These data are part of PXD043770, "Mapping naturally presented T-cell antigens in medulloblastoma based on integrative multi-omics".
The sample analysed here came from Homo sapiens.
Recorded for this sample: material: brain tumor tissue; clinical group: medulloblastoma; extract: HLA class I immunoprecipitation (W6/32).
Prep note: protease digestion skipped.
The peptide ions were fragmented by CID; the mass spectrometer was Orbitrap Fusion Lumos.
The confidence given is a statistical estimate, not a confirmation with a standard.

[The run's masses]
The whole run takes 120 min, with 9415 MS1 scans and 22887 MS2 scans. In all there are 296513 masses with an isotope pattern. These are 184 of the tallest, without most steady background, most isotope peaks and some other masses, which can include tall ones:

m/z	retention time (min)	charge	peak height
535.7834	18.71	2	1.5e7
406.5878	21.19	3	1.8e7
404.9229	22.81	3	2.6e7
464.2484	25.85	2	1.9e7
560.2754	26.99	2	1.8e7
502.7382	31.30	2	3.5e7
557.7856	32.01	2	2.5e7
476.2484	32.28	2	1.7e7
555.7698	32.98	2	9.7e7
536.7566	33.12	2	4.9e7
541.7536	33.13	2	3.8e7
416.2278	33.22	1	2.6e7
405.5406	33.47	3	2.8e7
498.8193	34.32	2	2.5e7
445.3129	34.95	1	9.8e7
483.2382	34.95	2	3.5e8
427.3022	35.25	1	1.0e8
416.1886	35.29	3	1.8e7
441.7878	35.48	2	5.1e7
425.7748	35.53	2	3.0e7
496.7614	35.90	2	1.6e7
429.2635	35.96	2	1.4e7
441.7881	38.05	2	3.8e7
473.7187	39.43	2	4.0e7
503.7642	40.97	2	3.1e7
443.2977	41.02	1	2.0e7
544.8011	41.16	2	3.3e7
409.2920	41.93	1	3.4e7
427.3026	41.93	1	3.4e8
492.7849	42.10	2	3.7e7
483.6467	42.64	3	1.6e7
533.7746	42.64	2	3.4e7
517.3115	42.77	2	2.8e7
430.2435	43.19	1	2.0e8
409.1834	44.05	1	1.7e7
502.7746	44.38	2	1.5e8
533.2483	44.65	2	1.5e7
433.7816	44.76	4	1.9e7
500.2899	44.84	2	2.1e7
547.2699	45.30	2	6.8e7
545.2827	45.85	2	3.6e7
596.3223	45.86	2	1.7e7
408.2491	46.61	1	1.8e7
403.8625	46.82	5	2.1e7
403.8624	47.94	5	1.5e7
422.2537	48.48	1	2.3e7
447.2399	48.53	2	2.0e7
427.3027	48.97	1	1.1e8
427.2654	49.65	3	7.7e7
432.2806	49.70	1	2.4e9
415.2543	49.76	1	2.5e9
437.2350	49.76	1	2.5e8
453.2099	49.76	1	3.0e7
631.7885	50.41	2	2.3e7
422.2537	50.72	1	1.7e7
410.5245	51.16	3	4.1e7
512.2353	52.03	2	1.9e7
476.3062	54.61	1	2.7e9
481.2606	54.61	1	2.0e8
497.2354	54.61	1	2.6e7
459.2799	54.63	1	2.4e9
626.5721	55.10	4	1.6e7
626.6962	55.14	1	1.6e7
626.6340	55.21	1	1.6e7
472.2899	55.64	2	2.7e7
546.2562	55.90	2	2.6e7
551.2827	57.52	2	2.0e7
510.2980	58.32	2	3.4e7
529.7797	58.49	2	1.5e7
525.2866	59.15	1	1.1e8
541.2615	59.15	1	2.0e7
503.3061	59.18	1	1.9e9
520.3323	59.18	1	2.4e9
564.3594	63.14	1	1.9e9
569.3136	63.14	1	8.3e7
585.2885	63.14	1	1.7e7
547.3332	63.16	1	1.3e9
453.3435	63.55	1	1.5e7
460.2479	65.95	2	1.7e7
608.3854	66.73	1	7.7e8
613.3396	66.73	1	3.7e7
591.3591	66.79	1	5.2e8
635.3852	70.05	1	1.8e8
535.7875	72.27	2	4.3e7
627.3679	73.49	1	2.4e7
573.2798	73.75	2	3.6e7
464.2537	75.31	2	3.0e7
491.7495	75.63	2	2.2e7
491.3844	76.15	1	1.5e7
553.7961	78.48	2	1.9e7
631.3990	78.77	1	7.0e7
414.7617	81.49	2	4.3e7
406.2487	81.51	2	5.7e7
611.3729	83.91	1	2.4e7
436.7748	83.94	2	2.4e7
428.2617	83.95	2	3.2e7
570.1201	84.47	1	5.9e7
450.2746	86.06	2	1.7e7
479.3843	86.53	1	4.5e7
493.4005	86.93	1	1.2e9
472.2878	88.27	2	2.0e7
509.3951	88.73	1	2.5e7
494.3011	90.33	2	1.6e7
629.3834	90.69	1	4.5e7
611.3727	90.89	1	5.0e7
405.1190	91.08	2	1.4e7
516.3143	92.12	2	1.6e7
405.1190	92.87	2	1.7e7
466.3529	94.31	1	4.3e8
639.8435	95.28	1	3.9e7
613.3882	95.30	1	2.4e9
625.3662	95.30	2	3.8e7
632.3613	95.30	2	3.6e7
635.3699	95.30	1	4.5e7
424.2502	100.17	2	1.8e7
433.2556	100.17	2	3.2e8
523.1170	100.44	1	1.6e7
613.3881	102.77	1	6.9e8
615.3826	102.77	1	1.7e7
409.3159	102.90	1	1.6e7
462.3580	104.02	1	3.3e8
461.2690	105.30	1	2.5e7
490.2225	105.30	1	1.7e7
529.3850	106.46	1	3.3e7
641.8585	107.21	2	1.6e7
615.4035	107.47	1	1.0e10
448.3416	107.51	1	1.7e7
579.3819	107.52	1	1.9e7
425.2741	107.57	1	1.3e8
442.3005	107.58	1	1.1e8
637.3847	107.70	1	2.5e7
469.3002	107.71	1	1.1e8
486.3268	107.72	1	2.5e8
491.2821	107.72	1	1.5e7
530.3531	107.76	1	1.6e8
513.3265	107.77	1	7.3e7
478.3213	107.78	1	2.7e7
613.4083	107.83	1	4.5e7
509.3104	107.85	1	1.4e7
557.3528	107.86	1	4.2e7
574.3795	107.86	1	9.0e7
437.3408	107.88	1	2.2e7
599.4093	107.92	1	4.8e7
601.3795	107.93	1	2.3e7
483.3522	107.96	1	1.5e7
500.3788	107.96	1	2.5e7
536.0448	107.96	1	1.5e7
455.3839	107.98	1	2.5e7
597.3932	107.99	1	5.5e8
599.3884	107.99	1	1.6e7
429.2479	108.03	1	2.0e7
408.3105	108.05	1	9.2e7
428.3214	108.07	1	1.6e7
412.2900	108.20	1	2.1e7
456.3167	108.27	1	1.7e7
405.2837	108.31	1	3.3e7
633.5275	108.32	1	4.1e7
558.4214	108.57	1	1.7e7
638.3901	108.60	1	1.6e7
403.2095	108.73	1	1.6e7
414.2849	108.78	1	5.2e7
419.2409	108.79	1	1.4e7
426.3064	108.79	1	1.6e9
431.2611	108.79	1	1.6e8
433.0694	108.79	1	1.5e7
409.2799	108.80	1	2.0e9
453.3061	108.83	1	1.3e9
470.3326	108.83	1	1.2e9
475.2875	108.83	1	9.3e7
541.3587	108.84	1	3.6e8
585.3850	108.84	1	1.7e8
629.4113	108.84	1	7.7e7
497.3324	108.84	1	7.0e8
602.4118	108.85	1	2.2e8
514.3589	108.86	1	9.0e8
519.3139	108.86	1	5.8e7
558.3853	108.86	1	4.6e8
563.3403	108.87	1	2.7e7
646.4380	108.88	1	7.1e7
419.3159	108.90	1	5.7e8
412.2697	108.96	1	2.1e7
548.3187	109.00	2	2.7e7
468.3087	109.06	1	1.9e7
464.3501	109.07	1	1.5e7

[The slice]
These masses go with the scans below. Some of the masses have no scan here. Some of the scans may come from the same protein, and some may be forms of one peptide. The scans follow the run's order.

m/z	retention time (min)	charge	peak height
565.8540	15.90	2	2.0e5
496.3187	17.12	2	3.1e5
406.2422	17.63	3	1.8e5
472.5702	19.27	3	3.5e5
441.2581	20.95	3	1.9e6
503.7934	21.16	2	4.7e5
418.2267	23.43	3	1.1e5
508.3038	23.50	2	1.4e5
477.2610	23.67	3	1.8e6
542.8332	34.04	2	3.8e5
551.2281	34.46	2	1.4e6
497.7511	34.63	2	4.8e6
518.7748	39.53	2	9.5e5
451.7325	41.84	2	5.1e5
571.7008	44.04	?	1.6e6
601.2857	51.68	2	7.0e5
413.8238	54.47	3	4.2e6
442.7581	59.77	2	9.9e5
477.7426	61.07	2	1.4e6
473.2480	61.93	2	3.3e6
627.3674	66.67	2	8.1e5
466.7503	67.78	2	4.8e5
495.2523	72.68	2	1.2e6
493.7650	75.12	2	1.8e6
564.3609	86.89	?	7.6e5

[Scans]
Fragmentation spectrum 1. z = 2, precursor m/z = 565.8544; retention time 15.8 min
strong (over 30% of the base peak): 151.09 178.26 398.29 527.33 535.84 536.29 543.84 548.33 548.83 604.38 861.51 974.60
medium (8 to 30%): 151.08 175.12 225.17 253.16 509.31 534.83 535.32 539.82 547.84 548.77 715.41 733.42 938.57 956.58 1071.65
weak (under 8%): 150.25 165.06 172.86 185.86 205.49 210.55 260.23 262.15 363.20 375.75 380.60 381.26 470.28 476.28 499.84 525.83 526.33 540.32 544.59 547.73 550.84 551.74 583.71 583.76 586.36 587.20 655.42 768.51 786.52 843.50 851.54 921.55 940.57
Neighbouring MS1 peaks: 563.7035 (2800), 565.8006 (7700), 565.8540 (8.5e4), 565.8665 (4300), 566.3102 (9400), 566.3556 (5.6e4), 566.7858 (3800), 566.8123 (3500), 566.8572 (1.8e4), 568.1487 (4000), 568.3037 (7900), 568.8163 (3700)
Suggested sequence: RLKEKLTSR 0.99
What each peak is:
175.12  y1+
253.16  b2-NH3+
262.15  y2+
363.20  y3+
375.75  b6-H2O++
381.26  b3-NH3+
398.29  b3+
470.28  b8-NH3++
476.28  y4+
509.31  b4-H2O+
527.33  b4+
586.36  y5-H2O+
604.38  y5+
655.42  b5+
715.41  y6-H2O+
733.42  y6+
768.51  b6+
843.50  y7-H2O+
851.54  b7-H2O+
861.51  y7+
938.57  b8-H2O+
956.58  b8+
974.60  y8+

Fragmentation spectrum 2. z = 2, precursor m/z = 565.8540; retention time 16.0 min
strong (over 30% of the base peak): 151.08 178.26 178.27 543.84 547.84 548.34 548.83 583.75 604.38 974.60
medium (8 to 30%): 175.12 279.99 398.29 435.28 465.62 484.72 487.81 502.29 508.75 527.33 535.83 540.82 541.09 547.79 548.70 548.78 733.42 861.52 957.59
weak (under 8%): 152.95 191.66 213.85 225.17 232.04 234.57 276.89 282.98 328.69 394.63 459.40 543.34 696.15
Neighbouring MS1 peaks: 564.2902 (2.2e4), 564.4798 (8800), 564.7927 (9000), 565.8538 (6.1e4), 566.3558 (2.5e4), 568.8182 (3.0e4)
The same precursor as scan 1 and at about the same time. Shared peaks include that scan's b3+, b4+, y1+, y5+, y6+, y7+ and y8+.
Suggested sequence: RLKEKLTSR 0.99
What each peak is:
175.12  y1+
398.29  b3+
435.28  b7++
487.81  y8++
527.33  b4+
604.38  y5+
733.42  y6+
861.52  y7+
974.60  y8+

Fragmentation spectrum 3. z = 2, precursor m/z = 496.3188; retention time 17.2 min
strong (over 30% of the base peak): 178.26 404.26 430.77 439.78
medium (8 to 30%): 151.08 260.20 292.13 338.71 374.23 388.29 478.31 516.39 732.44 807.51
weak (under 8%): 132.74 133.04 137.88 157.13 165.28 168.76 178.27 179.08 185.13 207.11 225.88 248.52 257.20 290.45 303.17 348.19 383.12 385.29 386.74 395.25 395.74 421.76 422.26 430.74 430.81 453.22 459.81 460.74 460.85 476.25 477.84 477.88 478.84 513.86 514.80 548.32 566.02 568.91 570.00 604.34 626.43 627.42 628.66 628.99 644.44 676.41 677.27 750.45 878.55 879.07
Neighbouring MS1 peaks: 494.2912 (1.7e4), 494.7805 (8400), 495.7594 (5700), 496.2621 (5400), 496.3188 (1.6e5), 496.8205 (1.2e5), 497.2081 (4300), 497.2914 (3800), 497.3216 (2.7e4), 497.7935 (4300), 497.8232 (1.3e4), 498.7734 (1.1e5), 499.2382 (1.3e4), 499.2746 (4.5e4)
Suggested sequence: IAYQKKKL 0.99
What each peak is:
157.13  a2+
185.13  b2+
257.20  int(KK)
260.20  y2+
292.13  int(YQ)
348.19  b3+
385.29  int(KKK)
388.29  y3+
395.74  y6-NH3++
404.26  y6++
421.76  b7-H2O++
422.26  b7-NH3++
430.77  b7++
439.78  y7++
476.25  b4+
516.39  y4+
548.32  int(YQKK)
604.34  b5+
627.42  y5-NH3+
644.44  y5+
732.44  b6+
807.51  y6+
878.55  y7+

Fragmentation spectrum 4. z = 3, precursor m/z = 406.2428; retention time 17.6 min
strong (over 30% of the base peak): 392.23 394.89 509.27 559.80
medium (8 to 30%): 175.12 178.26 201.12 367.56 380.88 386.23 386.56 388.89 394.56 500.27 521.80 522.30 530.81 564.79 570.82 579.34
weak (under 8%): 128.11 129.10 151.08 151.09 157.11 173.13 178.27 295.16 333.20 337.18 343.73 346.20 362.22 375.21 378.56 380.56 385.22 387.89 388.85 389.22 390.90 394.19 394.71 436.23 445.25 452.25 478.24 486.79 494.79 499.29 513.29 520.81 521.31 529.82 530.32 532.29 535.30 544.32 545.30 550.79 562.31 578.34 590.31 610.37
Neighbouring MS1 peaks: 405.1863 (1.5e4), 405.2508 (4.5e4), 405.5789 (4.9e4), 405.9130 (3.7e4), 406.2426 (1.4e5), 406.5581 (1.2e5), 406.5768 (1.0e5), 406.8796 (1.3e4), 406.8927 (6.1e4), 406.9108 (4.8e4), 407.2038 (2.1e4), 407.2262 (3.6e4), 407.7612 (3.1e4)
Suggested sequence: RVRNRVNFR 0.90
What each peak is:
157.11  y1-H2O+
175.12  y1+
333.20  b5-NH3++
346.20  y5++
394.71  y6-NH3++
436.23  y3+
513.29  b8-NH3++
521.80  b8++
522.30  y8-NH3++
530.81  y8++
535.30  y4+

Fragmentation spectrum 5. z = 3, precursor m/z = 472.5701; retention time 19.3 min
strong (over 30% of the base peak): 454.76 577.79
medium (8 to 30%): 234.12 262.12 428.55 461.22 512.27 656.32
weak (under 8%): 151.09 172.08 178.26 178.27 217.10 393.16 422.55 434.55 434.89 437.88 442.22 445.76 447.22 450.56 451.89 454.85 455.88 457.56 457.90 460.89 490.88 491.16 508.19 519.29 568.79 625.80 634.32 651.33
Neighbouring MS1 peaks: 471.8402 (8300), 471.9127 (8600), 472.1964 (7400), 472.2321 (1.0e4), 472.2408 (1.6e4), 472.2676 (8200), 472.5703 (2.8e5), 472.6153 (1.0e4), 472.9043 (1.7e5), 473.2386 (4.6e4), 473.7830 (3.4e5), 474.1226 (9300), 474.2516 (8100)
Suggested sequence: NFMDPSKRHQR 0.90
What each peak is:
234.12  a2+
262.12  b2+
393.16  b3+
434.55  y10+++
434.89  y10+++ isotope
445.76  y7-H2O++
454.76  y7++
491.16  b4-NH3+
508.19  b4+
512.27  y8++
568.79  y9-H2O++
577.79  y9++
651.33  y10++

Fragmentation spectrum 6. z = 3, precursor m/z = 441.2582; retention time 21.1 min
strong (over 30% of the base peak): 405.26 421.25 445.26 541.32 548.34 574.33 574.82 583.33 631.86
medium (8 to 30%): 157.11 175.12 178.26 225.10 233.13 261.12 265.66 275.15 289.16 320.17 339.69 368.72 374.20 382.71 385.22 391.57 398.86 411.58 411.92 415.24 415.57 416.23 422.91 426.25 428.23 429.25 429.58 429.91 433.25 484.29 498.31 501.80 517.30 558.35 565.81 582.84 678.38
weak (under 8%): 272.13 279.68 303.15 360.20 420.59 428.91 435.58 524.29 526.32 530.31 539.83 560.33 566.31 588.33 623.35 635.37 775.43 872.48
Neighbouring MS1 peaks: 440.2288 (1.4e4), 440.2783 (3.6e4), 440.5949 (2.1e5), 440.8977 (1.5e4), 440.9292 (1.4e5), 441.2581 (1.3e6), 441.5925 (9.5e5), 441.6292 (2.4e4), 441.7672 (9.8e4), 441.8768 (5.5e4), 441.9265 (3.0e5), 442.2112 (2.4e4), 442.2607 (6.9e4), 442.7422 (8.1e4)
Suggested sequence: RYIPPHLRNR 0.99
What each peak is:
157.11  y1-H2O+
175.12  y1+
265.66  b4++
272.13  y2-NH3+
279.68  y4++
289.16  y2+
303.15  b2-NH3+
320.17  b2+
339.69  y5-NH3++
374.20  b6-NH3++
382.71  b6++
405.26  a3+
415.24  b3-H2O+
416.23  b3-NH3+
428.23  y3-NH3+
433.25  b3+
435.58  prec-NH3+++
445.26  y3+
501.80  y8++
517.30  b8++
530.31  b4+
541.32  y4-NH3+
558.35  y4+
565.81  b9-NH3++
574.33  b9++
574.82  y9-NH3++
583.33  y9++
678.38  y5-NH3+
775.43  y6-NH3+
872.48  y7-NH3+

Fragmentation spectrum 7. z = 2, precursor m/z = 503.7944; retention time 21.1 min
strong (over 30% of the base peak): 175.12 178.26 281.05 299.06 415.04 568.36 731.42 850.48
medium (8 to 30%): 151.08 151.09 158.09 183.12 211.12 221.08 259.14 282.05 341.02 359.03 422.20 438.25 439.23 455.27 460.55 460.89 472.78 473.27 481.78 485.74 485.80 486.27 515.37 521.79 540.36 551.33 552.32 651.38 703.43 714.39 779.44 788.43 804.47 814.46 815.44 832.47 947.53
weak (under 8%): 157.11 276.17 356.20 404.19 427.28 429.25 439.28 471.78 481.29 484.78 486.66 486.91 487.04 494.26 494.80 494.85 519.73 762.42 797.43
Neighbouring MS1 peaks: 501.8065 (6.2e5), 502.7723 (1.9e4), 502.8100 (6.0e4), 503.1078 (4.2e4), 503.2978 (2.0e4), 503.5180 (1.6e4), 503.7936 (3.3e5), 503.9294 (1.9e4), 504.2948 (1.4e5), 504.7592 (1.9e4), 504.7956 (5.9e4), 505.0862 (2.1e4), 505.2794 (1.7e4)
Suggested sequence: RAQVIYTR 0.99
What each peak is:
157.11  y1-H2O+
158.09  y1-NH3+
175.12  y1+
211.12  b2-NH3+
259.14  y2-NH3+
276.17  y2+
356.20  b3+
422.20  y3-NH3+
427.28  a4+
439.23  y3+
455.27  b4+
540.36  a5+
551.33  b5-NH3+
552.32  y4+
568.36  b5+
651.38  y5+
703.43  a6+
714.39  b6-NH3+
731.42  b6+
762.42  y6-NH3+
779.44  y6+
804.47  a7+
814.46  b7-H2O+
815.44  b7-NH3+
832.47  b7+
850.48  y7+

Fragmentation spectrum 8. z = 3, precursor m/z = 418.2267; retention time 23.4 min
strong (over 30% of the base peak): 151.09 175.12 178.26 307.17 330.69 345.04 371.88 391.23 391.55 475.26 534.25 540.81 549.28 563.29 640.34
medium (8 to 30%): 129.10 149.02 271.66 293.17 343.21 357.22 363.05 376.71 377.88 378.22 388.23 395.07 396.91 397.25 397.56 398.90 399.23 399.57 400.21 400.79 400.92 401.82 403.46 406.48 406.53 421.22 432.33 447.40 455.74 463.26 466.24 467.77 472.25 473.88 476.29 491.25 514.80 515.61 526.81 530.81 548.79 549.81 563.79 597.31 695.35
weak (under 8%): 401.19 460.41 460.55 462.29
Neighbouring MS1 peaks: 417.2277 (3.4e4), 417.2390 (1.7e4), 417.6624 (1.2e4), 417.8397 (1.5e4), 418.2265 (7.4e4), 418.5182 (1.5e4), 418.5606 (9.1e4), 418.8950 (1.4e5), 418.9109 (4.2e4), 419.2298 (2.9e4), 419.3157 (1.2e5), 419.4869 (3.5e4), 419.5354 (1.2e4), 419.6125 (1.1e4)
Suggested sequence: RGWGRPAEAPR 0.90
What each peak is:
175.12  y1+
307.17  b5++
343.21  y3+
400.21  b3+
455.74  b8++
472.25  y4+
491.25  b9++
548.79  y10++
640.34  y6+

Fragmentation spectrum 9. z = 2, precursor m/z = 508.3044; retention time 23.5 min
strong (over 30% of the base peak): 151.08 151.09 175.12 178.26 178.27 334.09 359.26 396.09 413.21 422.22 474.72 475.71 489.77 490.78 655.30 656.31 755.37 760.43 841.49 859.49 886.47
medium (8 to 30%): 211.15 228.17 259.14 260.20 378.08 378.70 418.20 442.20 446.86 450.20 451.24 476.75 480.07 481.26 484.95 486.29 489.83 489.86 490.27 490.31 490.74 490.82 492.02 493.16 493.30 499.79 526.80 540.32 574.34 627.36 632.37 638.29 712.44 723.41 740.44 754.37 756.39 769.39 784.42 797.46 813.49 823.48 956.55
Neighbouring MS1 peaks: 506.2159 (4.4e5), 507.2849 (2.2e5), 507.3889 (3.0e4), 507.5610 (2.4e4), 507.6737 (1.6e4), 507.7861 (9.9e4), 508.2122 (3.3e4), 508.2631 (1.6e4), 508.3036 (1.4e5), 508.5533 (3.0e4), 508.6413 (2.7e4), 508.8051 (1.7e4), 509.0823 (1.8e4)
Suggested sequence: RVQGVSITR 0.99
What each peak is:
175.12  y1+
259.14  y2-NH3+
499.79  prec-NH3++
540.32  b5+
627.36  b6+
632.37  y6+
712.44  a7+
723.41  b7-NH3+
740.44  b7+
760.43  y7+
813.49  a8+
823.48  b8-H2O+
841.49  b8+
859.49  y8+

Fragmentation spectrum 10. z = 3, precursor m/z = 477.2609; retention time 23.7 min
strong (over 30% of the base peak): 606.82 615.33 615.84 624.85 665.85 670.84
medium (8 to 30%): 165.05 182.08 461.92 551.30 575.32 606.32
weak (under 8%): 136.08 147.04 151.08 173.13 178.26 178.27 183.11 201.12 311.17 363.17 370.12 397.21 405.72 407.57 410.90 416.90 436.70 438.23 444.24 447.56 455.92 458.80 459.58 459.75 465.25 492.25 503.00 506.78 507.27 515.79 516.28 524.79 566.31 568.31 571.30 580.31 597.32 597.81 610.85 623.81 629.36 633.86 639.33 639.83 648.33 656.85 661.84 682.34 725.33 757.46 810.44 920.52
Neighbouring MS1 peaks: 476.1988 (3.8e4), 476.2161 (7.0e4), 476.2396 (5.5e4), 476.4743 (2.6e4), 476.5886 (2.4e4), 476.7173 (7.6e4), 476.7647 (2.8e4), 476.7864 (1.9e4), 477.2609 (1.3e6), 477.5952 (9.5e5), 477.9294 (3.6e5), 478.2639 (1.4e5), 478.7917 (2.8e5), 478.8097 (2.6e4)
Suggested sequence: VTQYKKGKDSLY 0.99
What each peak is:
136.08  imm(Y)
173.13  a2+
182.08  y1+
183.11  b2-H2O+
201.12  b2+
311.17  b3-H2O+
397.21  y7-NH3++
405.72  y7++
444.24  y11+++
492.25  b4+
515.79  b9-H2O++
516.28  b9-NH3++
524.79  b9++
551.30  y9++
568.31  b10++
606.32  y10-H2O++
606.82  y10-NH3++
615.33  y10++
624.85  b11++
656.85  y11-H2O++
665.85  y11++
682.34  y6+
810.44  y7+
920.52  y8-H2O+

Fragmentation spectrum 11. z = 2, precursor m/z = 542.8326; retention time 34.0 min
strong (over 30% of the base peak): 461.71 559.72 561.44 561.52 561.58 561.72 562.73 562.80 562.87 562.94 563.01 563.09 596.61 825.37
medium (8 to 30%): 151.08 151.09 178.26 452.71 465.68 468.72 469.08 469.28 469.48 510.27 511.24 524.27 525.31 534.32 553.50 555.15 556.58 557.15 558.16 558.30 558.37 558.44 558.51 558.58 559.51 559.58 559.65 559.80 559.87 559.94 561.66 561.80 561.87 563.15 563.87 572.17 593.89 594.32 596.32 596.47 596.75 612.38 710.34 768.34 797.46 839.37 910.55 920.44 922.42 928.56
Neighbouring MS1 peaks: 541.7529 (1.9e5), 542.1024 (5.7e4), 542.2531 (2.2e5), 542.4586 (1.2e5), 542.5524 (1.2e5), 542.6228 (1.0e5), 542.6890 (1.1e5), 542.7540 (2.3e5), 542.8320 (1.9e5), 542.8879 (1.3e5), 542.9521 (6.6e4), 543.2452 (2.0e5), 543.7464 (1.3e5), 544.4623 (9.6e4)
Suggested sequence: RALQSLQLR 0.40; or RTQLLGQLR 0.20; or RLERLELR 0.10
What each peak is for the first candidate:
469.28  b4+
534.32  prec-NH3++
797.46  b7+
910.55  b8+
928.56  y8+
Likely interfering peptide: YPDSKDLTM[Oxidation]/2 at m/z 543.24, with y6+ 710.34, y7+ 825.37, b8+ 920.44, y8+ 922.42

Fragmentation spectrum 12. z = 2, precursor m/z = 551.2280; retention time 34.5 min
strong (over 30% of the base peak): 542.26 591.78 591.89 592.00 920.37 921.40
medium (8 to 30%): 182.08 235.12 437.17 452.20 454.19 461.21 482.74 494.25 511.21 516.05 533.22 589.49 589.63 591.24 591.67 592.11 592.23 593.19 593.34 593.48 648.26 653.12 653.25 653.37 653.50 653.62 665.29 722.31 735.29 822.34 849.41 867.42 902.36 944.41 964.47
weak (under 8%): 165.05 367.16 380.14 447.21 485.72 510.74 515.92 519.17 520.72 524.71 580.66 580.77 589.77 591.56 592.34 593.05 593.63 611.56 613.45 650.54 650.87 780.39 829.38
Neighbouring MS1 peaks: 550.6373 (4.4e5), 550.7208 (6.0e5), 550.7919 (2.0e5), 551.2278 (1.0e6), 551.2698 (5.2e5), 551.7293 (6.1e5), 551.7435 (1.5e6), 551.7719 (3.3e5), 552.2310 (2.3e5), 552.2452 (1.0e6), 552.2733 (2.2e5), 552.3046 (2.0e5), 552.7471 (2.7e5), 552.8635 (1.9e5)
Suggested sequence: YTDGPGGSGQY 0.99
What each peak is:
182.08  y1+
367.16  y3+
380.14  b3+
437.17  b4+
454.19  y4+
511.21  y5+
591.24  b6+
648.26  b7+
665.29  y7+
722.31  y8+
735.29  b8+
902.36  b10-H2O+
920.37  b10+
Likely interfering peptide: GTDGGRYDVY/2 at m/z 551.74, with b8+ 822.34, y7+ 829.38, b9+ 921.40, y8+ 944.41

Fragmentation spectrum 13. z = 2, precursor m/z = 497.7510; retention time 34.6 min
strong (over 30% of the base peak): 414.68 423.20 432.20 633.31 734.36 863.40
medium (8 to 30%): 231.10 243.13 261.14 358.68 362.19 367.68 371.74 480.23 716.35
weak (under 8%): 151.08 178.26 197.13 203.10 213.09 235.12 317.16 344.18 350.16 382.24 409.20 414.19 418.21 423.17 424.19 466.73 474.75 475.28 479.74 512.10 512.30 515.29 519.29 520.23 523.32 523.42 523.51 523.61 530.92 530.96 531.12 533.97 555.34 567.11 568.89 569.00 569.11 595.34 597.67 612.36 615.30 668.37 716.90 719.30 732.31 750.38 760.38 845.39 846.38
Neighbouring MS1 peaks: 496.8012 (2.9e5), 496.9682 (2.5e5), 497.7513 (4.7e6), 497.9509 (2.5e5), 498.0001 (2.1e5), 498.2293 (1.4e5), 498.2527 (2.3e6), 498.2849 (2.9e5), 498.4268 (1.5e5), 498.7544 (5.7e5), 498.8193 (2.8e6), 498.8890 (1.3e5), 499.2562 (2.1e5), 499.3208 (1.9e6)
Suggested sequence: HPNGNITEL 0.99
What each peak is:
203.10  int(TE-CO)
213.09  int(TE-H2O)
231.10  int(TE)
235.12  b2+
243.13  y2-H2O+
261.14  y2+
317.16  b6++
344.18  y3-H2O+
358.68  b7-H2O++
362.19  y3+
367.68  b7++
423.20  b8-H2O++
432.20  b8++
520.23  b5+
615.30  b6-H2O+
633.31  b6+
716.35  b7-H2O+
734.36  b7+
760.38  y7+
845.39  b8-H2O+
846.38  b8-NH3+
863.40  b8+

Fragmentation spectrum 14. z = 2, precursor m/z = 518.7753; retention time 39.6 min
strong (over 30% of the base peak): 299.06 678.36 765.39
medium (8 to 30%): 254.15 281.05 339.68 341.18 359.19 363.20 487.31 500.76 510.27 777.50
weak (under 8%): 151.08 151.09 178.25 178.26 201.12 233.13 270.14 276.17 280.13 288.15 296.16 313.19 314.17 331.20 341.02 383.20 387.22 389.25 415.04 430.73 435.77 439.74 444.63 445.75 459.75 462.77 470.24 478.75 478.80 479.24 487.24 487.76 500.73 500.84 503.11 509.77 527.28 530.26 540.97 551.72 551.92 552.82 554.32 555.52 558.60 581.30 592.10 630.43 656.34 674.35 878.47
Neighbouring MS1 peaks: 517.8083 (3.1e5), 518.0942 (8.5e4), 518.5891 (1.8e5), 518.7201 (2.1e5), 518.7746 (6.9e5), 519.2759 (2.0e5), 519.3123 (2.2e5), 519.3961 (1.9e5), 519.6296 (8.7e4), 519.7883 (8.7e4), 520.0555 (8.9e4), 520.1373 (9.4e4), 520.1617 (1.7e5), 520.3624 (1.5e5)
Suggested sequence: GTLSPAFSTR 0.99
What each peak is:
201.12  int(LS)
254.15  b3-H2O+
276.17  y2+
331.20  a4+
339.68  y6++
341.18  b4-H2O+
359.19  b4+
363.20  y3+
383.20  y7++
430.73  y8-H2O++
439.74  y8++
509.77  prec-H2O++
510.27  y4+
527.28  b6+
581.30  y5+
656.34  b7-H2O+
674.35  b7+
678.36  y6+
765.39  y7+
878.47  y8+

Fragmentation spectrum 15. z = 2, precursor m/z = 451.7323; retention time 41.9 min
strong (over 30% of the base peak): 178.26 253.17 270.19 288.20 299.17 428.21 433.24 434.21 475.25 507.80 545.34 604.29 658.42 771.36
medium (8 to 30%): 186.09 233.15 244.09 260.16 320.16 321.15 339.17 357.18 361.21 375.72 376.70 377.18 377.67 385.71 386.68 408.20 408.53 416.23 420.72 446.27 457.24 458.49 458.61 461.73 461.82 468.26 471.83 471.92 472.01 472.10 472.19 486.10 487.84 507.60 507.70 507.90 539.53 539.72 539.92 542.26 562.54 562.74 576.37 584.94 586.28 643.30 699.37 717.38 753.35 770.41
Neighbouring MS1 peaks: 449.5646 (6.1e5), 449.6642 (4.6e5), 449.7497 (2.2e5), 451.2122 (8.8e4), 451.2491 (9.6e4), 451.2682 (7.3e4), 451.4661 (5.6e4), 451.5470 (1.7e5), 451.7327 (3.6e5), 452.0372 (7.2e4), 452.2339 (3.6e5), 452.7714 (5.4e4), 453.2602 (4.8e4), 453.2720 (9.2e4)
Suggested sequence: NAIEGGTQL 0.99
What each peak is:
186.09  b2+
244.09  int(EGG)
260.16  y2+
299.17  b3+
357.18  int(IEGG)
361.21  y3+
428.21  b4+
457.24  y5-H2O+
475.25  y5+
542.26  b6+
586.28  y6-H2O+
604.29  y6+
643.30  b7+
699.37  y7-H2O+
717.38  y7+
753.35  b8-H2O+
771.36  b8+

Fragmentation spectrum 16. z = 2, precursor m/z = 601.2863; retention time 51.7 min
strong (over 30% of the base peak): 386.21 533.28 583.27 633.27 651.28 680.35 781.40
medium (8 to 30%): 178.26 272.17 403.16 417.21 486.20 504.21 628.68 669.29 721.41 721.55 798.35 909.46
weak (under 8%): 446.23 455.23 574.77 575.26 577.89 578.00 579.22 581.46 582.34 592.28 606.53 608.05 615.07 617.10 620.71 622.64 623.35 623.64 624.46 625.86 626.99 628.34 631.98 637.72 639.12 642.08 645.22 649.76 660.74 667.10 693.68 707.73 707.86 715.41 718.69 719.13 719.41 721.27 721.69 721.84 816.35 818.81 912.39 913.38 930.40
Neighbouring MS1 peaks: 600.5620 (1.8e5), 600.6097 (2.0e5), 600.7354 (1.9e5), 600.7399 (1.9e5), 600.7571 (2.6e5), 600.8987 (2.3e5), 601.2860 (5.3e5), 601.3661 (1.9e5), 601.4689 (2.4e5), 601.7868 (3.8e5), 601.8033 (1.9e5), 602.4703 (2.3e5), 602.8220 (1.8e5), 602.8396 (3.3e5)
Suggested sequence: EYQTFFNPR 0.99
What each peak is:
272.17  y2+
386.21  y3+
403.16  b3-H2O+
446.23  y7-H2O++
455.23  y7++
504.21  b4-H2O+
533.28  y4+
592.28  prec-H2O++
651.28  b5-H2O+
669.29  b5+
680.35  y5+
781.40  y6+
798.35  b6-H2O+
816.35  b6+
909.46  y7+
912.39  b7-H2O+
930.40  b7+

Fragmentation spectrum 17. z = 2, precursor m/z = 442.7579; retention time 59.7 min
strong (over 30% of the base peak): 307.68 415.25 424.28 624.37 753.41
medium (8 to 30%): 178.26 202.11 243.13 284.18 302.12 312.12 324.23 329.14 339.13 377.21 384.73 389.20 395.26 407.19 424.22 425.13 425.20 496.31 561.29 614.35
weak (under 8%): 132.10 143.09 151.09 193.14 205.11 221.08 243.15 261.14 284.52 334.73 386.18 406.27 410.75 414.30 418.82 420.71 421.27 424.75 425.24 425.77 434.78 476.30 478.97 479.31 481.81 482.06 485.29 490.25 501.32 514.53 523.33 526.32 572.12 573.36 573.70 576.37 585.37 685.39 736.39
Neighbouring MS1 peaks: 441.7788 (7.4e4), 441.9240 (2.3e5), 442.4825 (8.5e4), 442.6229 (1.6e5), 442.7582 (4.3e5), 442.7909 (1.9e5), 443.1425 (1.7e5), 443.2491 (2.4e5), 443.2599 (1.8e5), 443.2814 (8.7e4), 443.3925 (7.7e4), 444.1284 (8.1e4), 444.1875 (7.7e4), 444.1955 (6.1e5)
Suggested sequence: LPIATQEL 0.99
What each peak is:
132.10  y1+
243.13  y2-H2O+
261.14  y2+
324.23  b3+
389.20  y3+
395.26  b4+
490.25  y4+
496.31  b5+
561.29  y5+
624.37  b6+
736.39  b7-NH3+
753.41  b7+

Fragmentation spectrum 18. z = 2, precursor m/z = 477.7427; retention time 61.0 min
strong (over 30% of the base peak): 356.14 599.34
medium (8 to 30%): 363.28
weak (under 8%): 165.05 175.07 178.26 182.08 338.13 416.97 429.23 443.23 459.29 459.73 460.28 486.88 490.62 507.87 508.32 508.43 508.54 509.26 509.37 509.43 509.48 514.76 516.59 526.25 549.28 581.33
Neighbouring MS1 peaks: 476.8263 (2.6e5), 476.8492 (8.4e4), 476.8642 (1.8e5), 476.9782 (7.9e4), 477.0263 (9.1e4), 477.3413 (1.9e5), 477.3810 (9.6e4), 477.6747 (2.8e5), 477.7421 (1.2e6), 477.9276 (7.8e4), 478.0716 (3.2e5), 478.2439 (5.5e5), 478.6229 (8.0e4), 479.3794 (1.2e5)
Suggested sequence: LSDLGISSY 0.90
What each peak is:
175.07  int(SS)
182.08  y1+
338.13  y3-H2O+
356.14  y3+
429.23  b4+
526.25  y5+
581.33  b6-H2O+
599.34  b6+

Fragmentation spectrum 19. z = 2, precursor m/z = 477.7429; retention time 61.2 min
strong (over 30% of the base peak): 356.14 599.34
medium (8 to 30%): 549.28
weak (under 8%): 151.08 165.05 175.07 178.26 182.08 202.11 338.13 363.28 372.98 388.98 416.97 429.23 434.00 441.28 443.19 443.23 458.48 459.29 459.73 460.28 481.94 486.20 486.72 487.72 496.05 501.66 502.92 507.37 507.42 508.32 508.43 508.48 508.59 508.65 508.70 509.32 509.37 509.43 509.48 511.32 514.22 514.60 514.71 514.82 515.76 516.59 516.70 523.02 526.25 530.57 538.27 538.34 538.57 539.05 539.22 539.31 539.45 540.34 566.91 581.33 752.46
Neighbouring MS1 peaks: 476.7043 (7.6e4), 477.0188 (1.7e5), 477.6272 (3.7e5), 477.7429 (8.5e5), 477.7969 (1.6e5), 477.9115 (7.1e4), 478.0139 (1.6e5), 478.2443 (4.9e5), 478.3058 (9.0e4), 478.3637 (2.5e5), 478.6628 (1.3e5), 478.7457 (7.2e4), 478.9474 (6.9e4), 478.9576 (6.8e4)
The same precursor as scan 18 and at about the same time. The peaks in common include scan 18's b4+, b6+, y1+, y3+ and y5+.
Suggested sequence: LSDLGISSY 0.60
What each peak is:
175.07  int(SS)
182.08  y1+
338.13  y3-H2O+
356.14  y3+
429.23  b4+
526.25  y5+
581.33  b6-H2O+
599.34  b6+

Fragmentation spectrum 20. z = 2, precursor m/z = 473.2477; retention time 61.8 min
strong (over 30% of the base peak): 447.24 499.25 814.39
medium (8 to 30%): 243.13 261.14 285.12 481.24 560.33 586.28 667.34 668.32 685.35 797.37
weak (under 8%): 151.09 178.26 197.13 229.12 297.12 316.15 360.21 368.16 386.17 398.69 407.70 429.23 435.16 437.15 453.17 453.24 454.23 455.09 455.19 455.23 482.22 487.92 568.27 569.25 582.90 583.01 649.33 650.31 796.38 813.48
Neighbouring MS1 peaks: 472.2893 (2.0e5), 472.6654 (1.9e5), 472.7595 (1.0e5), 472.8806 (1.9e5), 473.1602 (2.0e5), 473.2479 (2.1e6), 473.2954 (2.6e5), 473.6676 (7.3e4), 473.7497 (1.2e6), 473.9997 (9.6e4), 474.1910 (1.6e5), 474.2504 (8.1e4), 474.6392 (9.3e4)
Suggested sequence: EANAISVEL 0.99
What each peak is:
229.12  int(VE)
243.13  y2-H2O+
261.14  y2+
297.12  b3-H2O+
316.15  int(SVE)
360.21  y3+
368.16  b4-H2O+
386.17  b4+
429.23  y4-H2O+
447.24  y4+
481.24  b5-H2O+
482.22  b5-NH3+
499.25  b5+
560.33  y5+
568.27  b6-H2O+
569.25  b6-NH3+
586.28  b6+
667.34  b7-H2O+
668.32  b7-NH3+
685.35  b7+
796.38  b8-H2O+
797.37  b8-NH3+
814.39  b8+

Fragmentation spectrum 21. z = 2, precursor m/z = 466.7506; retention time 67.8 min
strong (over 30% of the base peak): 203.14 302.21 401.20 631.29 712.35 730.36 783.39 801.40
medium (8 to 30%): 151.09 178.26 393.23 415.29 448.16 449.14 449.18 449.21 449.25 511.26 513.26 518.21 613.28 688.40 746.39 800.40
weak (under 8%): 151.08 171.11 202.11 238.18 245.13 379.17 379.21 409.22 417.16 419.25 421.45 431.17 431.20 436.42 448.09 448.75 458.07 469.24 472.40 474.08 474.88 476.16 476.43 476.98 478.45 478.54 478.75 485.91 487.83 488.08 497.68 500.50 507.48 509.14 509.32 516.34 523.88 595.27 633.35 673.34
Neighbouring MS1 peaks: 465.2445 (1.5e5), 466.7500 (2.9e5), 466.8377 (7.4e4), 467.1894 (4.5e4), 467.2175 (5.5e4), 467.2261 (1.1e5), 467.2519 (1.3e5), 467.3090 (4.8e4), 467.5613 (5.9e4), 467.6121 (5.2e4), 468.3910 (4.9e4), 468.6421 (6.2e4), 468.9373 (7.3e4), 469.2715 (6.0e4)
Suggested sequence: SVDDTIVAL 0.99
What each peak is:
171.11  int(VA)
203.14  y2+
302.21  y3+
415.29  y4+
417.16  b4+
516.34  y5+
518.21  b5+
613.28  b6-H2O+
631.29  b6+
712.35  b7-H2O+
730.36  b7+
746.39  y7+
783.39  b8-H2O+
801.40  b8+

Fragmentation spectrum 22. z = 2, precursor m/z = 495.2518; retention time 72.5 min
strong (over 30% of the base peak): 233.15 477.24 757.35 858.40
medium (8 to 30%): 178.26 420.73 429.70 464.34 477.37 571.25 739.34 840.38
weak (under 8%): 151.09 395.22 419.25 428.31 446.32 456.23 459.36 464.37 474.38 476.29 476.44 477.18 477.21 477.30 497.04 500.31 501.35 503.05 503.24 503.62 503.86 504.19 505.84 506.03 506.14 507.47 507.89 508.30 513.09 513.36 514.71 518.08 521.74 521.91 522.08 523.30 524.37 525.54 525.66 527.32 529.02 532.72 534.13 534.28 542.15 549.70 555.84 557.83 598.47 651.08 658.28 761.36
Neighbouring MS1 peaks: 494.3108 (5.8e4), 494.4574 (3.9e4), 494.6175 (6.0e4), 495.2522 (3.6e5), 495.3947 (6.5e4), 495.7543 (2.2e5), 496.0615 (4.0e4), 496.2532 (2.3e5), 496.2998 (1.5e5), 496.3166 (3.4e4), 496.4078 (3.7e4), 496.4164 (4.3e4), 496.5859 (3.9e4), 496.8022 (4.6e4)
Suggested sequence: MPNLDSVTL 0.98
What each peak is:
233.15  y2+
419.25  y4+
456.23  b4+
534.28  y5+
571.25  b5+
658.28  b6+
739.34  b7-H2O+
757.35  b7+
858.40  b8+

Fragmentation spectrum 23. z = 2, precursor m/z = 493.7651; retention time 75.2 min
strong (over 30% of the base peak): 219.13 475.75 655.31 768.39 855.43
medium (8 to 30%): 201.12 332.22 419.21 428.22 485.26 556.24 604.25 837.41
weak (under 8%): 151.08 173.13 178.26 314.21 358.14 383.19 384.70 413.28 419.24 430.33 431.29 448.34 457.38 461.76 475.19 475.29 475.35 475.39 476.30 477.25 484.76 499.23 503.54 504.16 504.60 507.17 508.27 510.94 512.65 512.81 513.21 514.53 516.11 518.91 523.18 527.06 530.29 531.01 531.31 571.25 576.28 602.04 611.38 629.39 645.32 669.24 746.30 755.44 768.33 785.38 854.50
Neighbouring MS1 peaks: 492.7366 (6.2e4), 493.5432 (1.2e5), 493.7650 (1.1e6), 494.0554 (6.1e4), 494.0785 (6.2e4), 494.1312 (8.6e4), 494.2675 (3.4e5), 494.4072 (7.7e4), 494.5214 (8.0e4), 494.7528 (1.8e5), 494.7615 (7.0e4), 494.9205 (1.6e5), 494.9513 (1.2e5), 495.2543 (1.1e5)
Suggested sequence: MPEPTVLSL 0.98
What each peak is:
201.12  y2-H2O+
219.13  y2+
314.21  y3-H2O+
332.22  y3+
358.14  b3+
413.28  y4-H2O+
431.29  y4+
484.76  prec-H2O++
556.24  b5+
611.38  y6-H2O+
629.39  y6+
655.31  b6+
768.39  b7+
855.43  b8+

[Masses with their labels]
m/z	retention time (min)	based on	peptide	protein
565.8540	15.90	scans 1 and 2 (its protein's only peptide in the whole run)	RLKEKLTSR	MYO1E (rests on one peptide)
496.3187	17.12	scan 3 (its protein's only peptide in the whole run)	IAYQKKKL	CD99 (rests on one peptide)
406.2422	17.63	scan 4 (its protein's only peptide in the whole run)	RVRNRVNFR	GTF2A2 (rests on one peptide)
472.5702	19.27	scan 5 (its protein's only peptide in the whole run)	NFMDPSKRHQR	ACP5 (rests on one peptide)
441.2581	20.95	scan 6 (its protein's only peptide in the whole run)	RYIPPHLRNR	DDX3X (or a close relative) (rests on one peptide)
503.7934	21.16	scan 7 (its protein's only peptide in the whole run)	RAQVIYTR	RPS25 (rests on one peptide)
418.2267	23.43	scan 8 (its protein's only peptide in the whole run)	RGWGRPAEAPR	ELAPOR2 (rests on one peptide)
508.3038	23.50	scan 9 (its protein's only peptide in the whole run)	RVQGVSITR	IRAK2 (rests on one peptide)
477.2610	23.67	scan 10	VTQYKKGKDSLY	RPL36A (or a close relative)
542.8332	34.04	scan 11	RALQSLQLR (only a guess)	-
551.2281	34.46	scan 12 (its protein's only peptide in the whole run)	YTDGPGGSGQY	PITPNM1 (or a close relative) (rests on one peptide)
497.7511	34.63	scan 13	HPNGNITEL	SND1
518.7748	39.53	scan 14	GTLSPAFSTR	SND1
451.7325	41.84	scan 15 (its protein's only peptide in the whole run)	NAIEGGTQL	DKC1 (rests on one peptide)
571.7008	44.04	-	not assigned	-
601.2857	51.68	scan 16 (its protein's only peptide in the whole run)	EYQTFFNPR	F2 (rests on one peptide)
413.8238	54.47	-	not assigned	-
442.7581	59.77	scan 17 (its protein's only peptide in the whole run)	LPIATQEL	ESYT2 (rests on one peptide)
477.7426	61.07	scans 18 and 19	LSDLGISSY	ABCA1
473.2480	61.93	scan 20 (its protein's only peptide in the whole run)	EANAISVEL	KIF1A (or a close relative) (rests on one peptide)
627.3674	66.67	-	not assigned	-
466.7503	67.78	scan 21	SVDDTIVAL	NUP98
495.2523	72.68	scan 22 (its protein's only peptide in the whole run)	MPNLDSVTL	COG6 (rests on one peptide)
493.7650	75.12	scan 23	MPEPTVLSL	TOMM7
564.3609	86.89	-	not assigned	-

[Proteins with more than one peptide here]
- Scans 13 and 14: 2 peptides of Staphylococcal nuclease domain-containing protein 1 (SND1, Q7KZF4). These scans cover residues 279-287 and 778-787 of its 910 residues.